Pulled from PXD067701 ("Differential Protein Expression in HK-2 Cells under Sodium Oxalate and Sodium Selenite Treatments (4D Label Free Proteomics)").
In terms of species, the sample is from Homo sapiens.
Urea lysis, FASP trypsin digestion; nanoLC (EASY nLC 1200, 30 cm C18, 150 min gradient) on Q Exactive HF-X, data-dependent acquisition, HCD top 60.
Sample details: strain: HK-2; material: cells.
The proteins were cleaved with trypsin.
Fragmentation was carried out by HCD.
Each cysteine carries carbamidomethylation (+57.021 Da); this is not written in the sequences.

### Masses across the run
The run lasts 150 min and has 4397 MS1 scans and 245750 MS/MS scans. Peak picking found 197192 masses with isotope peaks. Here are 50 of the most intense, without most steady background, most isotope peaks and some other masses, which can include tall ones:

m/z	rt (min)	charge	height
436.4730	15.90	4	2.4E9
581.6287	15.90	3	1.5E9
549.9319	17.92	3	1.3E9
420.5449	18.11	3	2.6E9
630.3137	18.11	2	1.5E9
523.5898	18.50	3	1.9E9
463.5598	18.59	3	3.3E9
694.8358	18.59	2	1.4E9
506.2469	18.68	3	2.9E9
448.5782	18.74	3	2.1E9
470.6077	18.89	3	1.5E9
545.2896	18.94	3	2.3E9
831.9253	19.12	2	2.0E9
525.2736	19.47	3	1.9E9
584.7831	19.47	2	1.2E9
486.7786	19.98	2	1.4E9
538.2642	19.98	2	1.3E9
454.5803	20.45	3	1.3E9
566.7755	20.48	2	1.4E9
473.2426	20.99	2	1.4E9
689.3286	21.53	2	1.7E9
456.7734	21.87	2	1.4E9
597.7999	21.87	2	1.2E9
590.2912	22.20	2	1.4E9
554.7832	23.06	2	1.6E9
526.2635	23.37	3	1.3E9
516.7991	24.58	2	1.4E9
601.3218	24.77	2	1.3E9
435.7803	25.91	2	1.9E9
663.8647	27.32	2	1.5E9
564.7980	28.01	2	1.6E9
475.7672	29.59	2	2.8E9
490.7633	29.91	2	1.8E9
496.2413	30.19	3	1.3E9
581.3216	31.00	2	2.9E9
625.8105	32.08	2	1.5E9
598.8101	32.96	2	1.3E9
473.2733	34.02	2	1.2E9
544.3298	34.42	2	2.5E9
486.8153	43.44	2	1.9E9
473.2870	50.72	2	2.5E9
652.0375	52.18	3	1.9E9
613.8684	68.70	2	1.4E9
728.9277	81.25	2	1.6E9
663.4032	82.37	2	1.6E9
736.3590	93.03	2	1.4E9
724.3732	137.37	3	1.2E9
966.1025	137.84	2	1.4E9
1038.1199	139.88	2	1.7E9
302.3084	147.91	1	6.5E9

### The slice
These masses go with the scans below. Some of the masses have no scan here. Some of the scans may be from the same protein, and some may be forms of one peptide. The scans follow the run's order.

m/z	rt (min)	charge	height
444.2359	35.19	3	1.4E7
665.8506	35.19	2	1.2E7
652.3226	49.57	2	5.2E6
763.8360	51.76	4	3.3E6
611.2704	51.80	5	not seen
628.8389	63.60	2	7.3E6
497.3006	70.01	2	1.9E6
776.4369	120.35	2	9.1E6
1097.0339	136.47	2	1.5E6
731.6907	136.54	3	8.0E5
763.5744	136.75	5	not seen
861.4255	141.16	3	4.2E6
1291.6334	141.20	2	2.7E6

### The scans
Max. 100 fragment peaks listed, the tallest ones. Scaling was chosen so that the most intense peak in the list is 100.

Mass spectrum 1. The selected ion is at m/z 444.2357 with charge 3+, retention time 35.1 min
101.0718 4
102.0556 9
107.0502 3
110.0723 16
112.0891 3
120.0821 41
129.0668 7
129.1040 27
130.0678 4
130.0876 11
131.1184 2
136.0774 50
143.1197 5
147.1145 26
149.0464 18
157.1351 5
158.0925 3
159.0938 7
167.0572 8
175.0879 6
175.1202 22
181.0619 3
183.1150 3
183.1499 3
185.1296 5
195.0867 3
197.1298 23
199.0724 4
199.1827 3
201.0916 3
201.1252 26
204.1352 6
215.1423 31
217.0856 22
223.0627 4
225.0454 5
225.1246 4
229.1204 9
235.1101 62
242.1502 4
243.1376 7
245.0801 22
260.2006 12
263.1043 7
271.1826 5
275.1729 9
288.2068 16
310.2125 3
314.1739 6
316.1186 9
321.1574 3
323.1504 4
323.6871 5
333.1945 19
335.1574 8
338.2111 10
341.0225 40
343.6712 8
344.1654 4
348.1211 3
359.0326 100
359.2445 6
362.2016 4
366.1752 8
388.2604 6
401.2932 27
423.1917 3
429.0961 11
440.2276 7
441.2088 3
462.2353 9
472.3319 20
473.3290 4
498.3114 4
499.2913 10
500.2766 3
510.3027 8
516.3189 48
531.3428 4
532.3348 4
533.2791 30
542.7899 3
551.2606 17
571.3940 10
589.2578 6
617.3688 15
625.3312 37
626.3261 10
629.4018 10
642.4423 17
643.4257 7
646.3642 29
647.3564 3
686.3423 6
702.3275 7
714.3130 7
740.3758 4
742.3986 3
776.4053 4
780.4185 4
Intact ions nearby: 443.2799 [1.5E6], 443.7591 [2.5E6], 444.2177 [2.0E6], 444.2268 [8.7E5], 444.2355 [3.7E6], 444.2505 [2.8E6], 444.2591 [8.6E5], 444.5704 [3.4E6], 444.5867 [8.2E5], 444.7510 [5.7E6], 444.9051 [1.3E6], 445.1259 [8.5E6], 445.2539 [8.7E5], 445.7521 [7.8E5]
Fragment matches:
175.12: y1
288.21: y2
401.29: y3
516.32: y4
617.37: y5
780.42: y6
229.12: b2
366.18: b3
423.19: b4
551.26: b5
714.31: b6
158.09: y1-NH3
271.18: y2-NH3
498.31: y4-H2O
499.29: y4-NH3
542.79: y9-H2O++
201.13: a2
323.15: internal HGQ
101.07: imm Q
110.07: imm H
112.09: imm R-NH3
136.08: imm Y
Proposed peptide: DIHGQYTDLLR
Posterior probability: 99%
Lower-ranked matches: none in contention

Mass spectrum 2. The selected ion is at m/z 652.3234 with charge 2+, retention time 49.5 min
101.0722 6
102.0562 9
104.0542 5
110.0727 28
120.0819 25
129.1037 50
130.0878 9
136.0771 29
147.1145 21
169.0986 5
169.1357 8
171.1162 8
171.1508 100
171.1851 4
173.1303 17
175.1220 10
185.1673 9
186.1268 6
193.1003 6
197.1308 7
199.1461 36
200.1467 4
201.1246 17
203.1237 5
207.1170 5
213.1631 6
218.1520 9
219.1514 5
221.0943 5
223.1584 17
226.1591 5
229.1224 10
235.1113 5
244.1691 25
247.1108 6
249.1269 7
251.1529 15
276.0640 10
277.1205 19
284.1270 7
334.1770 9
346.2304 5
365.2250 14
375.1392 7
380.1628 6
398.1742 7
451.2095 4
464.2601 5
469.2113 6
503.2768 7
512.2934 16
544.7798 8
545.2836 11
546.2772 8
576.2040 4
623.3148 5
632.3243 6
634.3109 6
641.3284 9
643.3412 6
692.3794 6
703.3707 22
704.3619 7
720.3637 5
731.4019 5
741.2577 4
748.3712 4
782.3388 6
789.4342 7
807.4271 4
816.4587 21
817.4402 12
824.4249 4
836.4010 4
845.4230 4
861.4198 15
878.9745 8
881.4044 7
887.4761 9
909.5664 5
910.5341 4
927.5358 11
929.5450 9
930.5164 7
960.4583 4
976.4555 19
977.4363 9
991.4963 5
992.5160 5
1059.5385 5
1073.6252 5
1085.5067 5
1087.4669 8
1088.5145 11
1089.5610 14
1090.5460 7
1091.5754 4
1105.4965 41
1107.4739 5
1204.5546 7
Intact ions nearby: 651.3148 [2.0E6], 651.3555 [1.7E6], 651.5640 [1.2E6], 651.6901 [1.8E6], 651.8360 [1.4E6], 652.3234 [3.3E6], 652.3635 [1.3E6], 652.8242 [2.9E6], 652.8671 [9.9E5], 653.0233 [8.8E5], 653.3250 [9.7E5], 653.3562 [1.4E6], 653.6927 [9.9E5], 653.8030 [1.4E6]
Fragment matches:
147.11: y1
218.15: y2
365.23: y3
512.29: y4
641.33: y5
861.42: y7
976.46: y8
1105.50: y9
1204.55: y10
199.15: b2
129.10: y1-H2O
130.09: y1-NH3
201.12: y2-NH3
623.31: y5-H2O
1087.47: y9-H2O
171.15: a2
102.06: imm E
120.08: imm F
136.08: imm Y
Proposed peptide: VVEDGYEFFAK
Posterior probability: 99%
Lower-ranked matches: none in contention

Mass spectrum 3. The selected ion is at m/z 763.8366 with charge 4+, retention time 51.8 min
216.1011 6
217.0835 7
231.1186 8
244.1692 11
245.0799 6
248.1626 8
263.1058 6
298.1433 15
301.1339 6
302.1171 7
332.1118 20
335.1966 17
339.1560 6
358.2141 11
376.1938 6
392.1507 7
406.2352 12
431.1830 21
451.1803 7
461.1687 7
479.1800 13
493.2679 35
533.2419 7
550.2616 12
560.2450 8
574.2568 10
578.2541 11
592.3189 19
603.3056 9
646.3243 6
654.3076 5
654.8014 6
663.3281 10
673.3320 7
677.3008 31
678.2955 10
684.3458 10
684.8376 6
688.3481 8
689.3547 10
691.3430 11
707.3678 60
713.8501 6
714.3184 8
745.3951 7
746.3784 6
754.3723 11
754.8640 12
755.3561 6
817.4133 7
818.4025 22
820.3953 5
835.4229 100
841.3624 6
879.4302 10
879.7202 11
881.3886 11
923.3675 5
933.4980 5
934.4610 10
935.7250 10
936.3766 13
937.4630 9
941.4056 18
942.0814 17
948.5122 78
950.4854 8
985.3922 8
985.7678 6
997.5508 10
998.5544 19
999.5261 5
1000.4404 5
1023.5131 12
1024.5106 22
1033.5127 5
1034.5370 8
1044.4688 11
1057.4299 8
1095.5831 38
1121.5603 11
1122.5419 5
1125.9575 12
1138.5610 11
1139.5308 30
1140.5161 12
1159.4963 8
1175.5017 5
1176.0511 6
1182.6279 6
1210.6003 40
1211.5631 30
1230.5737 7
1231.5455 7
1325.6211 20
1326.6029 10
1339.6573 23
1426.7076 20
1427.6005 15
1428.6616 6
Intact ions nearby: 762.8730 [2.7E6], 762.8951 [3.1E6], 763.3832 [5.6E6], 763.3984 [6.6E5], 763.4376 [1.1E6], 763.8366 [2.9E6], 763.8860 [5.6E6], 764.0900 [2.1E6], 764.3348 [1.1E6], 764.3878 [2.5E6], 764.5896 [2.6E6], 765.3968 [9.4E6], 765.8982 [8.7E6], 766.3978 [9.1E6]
Fragment matches:
677.30: y6
339.16: y6++
881.39: y8
1044.47: y9
1159.50: y10
1057.43: y18++
1125.96: y19++
1175.50: y20++
841.36: y22+++
941.41: y24+++
231.12: b2
Proposed peptide: VMWNTAVHSEFMHDHADYGFPSCEGK
Posterior probability: 90%
Lower-ranked matches: none in contention

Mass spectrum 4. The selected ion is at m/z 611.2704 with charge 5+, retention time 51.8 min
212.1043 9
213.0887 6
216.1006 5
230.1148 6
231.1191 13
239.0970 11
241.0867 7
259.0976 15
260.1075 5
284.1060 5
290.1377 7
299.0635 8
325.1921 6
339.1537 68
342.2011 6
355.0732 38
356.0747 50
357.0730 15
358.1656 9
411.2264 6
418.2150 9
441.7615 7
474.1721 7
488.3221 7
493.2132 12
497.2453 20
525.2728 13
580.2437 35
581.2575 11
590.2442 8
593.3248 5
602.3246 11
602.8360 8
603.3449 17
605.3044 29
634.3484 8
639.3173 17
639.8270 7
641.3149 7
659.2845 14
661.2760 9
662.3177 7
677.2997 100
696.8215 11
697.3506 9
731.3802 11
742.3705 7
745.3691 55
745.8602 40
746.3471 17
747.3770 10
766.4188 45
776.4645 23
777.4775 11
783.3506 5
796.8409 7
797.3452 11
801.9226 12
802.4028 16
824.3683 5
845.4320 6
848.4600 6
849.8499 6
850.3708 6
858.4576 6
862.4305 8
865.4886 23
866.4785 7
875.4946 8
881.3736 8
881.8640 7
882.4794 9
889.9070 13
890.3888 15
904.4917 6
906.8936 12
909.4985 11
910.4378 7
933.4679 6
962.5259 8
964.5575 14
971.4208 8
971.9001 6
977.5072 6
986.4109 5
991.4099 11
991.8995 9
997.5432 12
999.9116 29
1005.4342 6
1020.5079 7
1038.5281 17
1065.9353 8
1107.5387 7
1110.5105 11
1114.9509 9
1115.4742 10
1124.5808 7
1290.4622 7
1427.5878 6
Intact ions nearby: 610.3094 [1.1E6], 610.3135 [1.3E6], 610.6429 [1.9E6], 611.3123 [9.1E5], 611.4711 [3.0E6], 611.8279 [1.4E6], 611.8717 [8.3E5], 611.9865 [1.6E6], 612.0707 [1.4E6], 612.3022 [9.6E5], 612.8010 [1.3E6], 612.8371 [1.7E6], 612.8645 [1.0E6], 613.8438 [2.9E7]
The same neutral mass as scan 3, in a different charge state and at about the same time. The peaks in common include that scan's b2, y6 and y6++.
Fragment matches:
493.21: y4
580.24: y5
677.30: y6
339.15: y6++
824.37: y7
231.12: b2
802.40: b7
659.28: y6-H2O
474.17: internal PSCE
Proposed peptide: VMWNTAVHSEFMHDHADYGFPSCEGK
Posterior probability: 90%
Lower-ranked matches: none in contention

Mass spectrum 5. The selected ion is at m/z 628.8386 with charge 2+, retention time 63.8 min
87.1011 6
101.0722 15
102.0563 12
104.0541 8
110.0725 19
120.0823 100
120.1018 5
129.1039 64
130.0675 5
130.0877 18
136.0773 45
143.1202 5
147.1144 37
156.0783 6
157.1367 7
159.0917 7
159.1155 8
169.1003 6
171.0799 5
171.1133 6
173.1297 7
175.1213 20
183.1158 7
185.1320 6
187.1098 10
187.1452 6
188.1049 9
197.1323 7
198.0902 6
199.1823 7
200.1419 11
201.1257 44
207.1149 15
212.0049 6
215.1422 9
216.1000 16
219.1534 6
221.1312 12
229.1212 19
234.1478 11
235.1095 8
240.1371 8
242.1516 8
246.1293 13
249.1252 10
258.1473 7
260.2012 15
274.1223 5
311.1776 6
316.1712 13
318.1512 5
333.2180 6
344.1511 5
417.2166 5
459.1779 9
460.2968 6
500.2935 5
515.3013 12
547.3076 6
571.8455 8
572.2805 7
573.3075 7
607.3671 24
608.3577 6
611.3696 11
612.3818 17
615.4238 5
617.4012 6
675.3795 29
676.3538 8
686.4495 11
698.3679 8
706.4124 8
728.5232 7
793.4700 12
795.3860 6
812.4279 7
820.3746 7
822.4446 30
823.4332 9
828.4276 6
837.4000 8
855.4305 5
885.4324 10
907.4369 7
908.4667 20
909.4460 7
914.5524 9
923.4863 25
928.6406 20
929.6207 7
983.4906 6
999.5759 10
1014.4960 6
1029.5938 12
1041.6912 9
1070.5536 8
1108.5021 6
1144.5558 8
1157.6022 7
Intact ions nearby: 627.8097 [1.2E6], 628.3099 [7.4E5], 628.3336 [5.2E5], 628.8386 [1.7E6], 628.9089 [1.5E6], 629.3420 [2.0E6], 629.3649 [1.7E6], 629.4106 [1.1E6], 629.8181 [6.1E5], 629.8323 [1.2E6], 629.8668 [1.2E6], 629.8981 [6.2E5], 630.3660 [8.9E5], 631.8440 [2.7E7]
Fragment matches:
147.11: y1
234.15: y2
333.22: y3
547.31: y5
675.38: y7
822.44: y8
923.49: y9
1070.55: y10
1157.60: y11
187.11: b2
129.10: y1-H2O
130.09: y1-NH3
169.10: b2-H2O
316.17: b3-H2O
417.22: b4-H2O
159.12: a2
120.08: imm F
Proposed peptide: VSFTFGADVVSK
Posterior probability: 99%
Lower-ranked matches: none in contention

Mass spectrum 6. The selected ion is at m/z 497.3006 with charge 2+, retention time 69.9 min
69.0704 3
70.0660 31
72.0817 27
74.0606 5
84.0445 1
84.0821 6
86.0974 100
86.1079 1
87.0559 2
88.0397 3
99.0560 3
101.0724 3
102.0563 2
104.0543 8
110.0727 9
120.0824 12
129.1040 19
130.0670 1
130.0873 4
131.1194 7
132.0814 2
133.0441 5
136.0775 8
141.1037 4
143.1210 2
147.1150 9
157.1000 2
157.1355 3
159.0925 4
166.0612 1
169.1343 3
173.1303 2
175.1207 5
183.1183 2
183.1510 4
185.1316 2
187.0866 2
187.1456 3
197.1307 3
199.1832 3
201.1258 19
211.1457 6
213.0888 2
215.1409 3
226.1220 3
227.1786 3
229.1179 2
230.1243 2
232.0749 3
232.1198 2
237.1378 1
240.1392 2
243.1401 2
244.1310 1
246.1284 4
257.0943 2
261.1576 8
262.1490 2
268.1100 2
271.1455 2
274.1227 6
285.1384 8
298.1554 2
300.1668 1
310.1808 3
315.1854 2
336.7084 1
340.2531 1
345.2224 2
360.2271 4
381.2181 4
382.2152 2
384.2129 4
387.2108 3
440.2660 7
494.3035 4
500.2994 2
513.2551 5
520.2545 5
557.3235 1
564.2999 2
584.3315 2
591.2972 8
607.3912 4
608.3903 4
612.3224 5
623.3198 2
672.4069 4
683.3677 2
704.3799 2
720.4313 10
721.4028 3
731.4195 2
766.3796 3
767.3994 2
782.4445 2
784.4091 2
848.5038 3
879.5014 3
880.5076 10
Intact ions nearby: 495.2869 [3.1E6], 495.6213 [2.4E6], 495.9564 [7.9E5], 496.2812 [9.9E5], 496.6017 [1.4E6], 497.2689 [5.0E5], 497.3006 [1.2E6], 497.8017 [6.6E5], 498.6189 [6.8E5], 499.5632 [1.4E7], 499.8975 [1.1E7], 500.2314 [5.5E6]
Fragment matches:
147.12: y1
310.18: y2
381.22: y3
494.30: y4
607.39: y5
880.51: y7
274.12: b2
387.21: b3
500.30: b4
129.10: y1-H2O
130.09: y1-NH3
246.13: a2
84.08: imm K-NH3
86.10: imm L/I
133.04: imm C(cam)
136.08: imm Y
Proposed peptide: ICLLLAYK
Posterior probability: 95%
Lower-ranked matches: none in contention

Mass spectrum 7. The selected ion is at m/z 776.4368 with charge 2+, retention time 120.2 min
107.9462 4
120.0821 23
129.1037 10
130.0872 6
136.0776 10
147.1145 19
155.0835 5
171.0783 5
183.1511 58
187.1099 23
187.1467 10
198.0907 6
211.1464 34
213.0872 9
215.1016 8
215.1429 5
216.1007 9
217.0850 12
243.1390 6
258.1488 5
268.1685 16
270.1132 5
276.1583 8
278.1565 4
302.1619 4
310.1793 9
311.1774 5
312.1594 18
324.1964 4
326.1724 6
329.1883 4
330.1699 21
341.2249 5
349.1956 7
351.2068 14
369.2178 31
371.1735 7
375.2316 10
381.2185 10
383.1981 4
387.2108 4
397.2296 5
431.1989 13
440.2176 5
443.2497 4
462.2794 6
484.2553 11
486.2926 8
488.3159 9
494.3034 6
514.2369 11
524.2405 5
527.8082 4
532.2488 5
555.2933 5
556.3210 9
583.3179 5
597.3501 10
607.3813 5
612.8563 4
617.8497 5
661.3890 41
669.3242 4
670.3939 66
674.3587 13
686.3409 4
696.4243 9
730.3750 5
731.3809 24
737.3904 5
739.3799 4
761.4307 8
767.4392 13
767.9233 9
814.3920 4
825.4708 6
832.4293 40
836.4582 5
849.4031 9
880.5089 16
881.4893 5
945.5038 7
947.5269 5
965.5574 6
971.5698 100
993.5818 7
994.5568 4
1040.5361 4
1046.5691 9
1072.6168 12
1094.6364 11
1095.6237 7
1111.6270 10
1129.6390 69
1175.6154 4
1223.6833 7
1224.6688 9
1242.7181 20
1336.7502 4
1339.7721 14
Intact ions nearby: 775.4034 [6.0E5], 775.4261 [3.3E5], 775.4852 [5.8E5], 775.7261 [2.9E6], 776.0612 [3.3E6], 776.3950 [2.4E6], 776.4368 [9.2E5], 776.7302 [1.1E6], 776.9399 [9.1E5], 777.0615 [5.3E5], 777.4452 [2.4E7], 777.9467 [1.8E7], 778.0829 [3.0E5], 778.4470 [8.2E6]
Relative to scan 6, the neutral mass is about 558.27 Da heavier. Shared peaks include that scan's y1, y2, y3, y4, y5 and y7.
Fragment matches:
147.11: y1
310.18: y2
381.22: y3
494.30: y4
607.38: y5
880.51: y7
993.58: y8
1094.64: y9
1223.68: y10
1336.75: y11
216.10: b2
329.19: b3
129.10: y1-H2O
130.09: y1-NH3
198.09: b2-H2O
311.18: b3-H2O
312.16: b3-NH3
440.22: b4-H2O
814.39: b7-H2O
1040.54: b9-H2O
1224.67: b11-H2O
767.44: precursor-H2O++
767.92: precursor-NH3++
136.08: imm Y
Proposed peptide: QSLETICLLLAYK
Posterior probability: 99%
Lower-ranked matches: none in contention

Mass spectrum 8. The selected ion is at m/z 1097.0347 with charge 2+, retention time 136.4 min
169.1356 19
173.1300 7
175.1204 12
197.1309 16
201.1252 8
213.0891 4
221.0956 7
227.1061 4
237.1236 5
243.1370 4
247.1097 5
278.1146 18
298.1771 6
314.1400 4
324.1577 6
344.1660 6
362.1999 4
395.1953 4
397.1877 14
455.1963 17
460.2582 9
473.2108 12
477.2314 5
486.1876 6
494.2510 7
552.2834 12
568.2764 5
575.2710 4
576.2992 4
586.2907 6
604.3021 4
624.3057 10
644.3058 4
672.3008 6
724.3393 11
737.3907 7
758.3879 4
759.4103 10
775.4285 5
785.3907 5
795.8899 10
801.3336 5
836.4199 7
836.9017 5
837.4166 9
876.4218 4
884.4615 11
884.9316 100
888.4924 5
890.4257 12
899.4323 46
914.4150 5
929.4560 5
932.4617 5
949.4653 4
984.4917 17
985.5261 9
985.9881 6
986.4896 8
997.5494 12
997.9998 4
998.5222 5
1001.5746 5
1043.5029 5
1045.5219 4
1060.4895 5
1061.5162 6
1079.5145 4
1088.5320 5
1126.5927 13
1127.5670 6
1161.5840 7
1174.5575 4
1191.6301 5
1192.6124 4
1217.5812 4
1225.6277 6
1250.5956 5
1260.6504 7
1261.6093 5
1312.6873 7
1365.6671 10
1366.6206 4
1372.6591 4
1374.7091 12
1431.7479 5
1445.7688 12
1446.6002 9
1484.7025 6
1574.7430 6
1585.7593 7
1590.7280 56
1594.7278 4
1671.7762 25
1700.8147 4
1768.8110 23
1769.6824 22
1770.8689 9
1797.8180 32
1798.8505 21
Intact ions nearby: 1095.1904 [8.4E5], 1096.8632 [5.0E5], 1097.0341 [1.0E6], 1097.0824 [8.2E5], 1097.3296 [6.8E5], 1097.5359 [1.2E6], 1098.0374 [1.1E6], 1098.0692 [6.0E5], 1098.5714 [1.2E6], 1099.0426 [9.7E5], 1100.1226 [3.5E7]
Fragment matches:
175.12: y1
552.28: y4
724.34: y6
837.42: y7
984.49: y8
1260.65: y10
1574.74: y13
1671.78: y14
836.42: y14++
884.93: y15++
221.10: b2
278.11: b3
876.42: y15-NH3++
949.47: y16-H2O++
1088.53: precursor-NH3++
324.16: internal PPE
395.20: internal PPEA
672.30: internal PPEANY
Proposed peptide: YGGFPPEANYLFLGDYVDR
Posterior probability: 99%
Lower-ranked matches: none in contention

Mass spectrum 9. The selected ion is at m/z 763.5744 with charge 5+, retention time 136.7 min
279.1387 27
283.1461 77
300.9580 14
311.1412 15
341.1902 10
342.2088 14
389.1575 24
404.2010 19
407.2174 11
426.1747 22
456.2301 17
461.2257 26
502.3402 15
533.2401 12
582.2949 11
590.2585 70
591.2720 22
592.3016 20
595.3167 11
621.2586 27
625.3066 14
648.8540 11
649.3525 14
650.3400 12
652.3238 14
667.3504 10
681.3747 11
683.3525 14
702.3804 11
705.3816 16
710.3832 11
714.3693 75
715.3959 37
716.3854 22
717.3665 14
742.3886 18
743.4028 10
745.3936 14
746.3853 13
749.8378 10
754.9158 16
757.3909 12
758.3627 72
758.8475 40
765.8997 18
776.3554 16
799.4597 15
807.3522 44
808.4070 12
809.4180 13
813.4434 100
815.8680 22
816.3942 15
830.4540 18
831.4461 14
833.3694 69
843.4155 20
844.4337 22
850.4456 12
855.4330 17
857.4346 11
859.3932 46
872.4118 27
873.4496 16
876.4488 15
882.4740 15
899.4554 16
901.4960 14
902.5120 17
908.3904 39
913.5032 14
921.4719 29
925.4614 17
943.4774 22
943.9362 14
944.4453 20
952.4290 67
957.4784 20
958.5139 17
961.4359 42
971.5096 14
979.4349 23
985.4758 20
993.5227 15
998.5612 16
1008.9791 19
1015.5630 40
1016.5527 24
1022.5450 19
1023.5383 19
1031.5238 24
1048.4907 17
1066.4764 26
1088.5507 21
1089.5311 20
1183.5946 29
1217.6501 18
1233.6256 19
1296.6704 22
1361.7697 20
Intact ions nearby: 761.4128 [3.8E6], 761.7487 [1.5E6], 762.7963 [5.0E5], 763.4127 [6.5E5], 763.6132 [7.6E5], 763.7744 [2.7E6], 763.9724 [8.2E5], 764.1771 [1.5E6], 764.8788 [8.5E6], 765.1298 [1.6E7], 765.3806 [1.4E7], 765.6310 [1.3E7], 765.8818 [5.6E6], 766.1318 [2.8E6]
Fragment matches:
404.20: y3
533.24: y4
590.26: y5
776.36: y6
833.37: y7
961.44: y8
652.32: y11++
758.36: y13++
815.87: y14++
859.39: y15++
952.43: y16++
1008.98: y17++
714.37: b6
813.44: b7
407.22: b7++
1183.59: b11
592.30: b11++
1296.67: b12
648.85: b12++
705.38: b13++
899.46: b16++
749.84: y13-NH3++
807.35: y14-NH3++
342.21: internal DLL
649.35: b12++ M+1
Proposed peptide: IMRPTDVPDTGLLCDLLWSDPDKDVQGWGENDR
Posterior probability: 90%
Lower-ranked matches: none in contention

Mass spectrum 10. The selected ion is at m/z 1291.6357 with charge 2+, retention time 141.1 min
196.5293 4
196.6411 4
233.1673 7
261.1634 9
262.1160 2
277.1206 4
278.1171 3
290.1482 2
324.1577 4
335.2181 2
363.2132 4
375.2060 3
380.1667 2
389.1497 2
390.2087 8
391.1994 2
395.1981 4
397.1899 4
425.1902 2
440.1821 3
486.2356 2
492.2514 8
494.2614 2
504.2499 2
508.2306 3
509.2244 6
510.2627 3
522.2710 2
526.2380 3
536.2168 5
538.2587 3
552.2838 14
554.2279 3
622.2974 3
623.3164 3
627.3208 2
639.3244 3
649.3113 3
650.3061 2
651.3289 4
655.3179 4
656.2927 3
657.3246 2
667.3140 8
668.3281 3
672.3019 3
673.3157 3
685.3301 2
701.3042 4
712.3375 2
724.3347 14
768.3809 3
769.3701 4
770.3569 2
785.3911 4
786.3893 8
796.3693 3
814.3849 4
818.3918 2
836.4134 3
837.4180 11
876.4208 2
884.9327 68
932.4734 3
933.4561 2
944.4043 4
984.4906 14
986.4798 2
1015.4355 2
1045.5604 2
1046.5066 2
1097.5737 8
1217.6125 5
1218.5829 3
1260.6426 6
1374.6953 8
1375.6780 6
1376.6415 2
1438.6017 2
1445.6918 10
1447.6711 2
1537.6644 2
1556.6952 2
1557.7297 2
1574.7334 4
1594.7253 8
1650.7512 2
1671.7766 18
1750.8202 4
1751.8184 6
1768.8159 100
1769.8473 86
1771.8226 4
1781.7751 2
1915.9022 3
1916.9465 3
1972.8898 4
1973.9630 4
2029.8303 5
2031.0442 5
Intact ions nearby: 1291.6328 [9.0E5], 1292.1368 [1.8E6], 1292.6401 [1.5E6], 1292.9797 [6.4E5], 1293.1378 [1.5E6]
Relative to scan 8, this peptide measures about 389.20 Da heavier. The peaks in common include that scan's y4, y6, y7, y8, y10, y14++ and y15++. Shifted by that mass: that scan's b3 to 667.31 (b6 here).
Fragment matches:
290.15: y2
552.28: y4
724.33: y6
837.42: y7
984.49: y8
1097.57: y9
1260.64: y10
1374.70: y11
836.41: y14++
884.93: y15++
261.16: b2
390.21: b3
667.31: b6
814.38: b7
1557.73: y13-NH3
1751.82: y15-NH3
876.42: y15-NH3++
649.31: b6-H2O
796.37: b7-H2O
233.17: a2
639.32: a6
786.39: a7
278.12: internal YGG
324.16: internal PPE
391.20: internal NYL
395.20: internal PPEA
672.30: internal PPEANY
Proposed peptide: LFEYGGFPPEANYLFLGDYVDR
Posterior probability: 99%
Lower-ranked matches: none in contention

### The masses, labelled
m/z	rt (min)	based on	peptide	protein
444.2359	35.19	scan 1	DIHGQYTDLLR	PPP1CB
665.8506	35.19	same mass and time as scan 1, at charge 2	DIHGQYTDLLR	PPP1CB
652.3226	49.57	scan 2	VVEDGYEFFAK	PPP1CB (or a close relative)
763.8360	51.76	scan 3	VMWNTAVHSEFMHDHADYGFPSCEGK	GSR
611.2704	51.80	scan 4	VMWNTAVHSEFMHDHADYGFPSCEGK	GSR
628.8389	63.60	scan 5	VSFTFGADVVSK	PPP1CB
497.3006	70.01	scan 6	ICLLLAYK	PPP1CB (or a close relative)
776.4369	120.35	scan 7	QSLETICLLLAYK	PPP1CB (or a close relative)
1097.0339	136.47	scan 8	YGGFPPEANYLFLGDYVDR	PPP1CB
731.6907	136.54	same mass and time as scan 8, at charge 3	YGGFPPEANYLFLGDYVDR	PPP1CB
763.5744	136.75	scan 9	IMRPTDVPDTGLLCDLLWSDPDKDVQGWGENDR	PPP1CB
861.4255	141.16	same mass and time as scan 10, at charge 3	LFEYGGFPPEANYLFLGDYVDR	PPP1CB
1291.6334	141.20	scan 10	LFEYGGFPPEANYLFLGDYVDR	PPP1CB

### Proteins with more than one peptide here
- Scans 1, 2, 5, 6, 7, 8, 9 and 10: 8 peptides of Serine/threonine-protein phosphatase PP1-beta catalytic subunit (PPP1CB, P62140). These scans cover residues 63-95, 98-110, 188-220, 222-233 and 249-259 of its 327 residues. 3 of the peptides could also come from a close relative.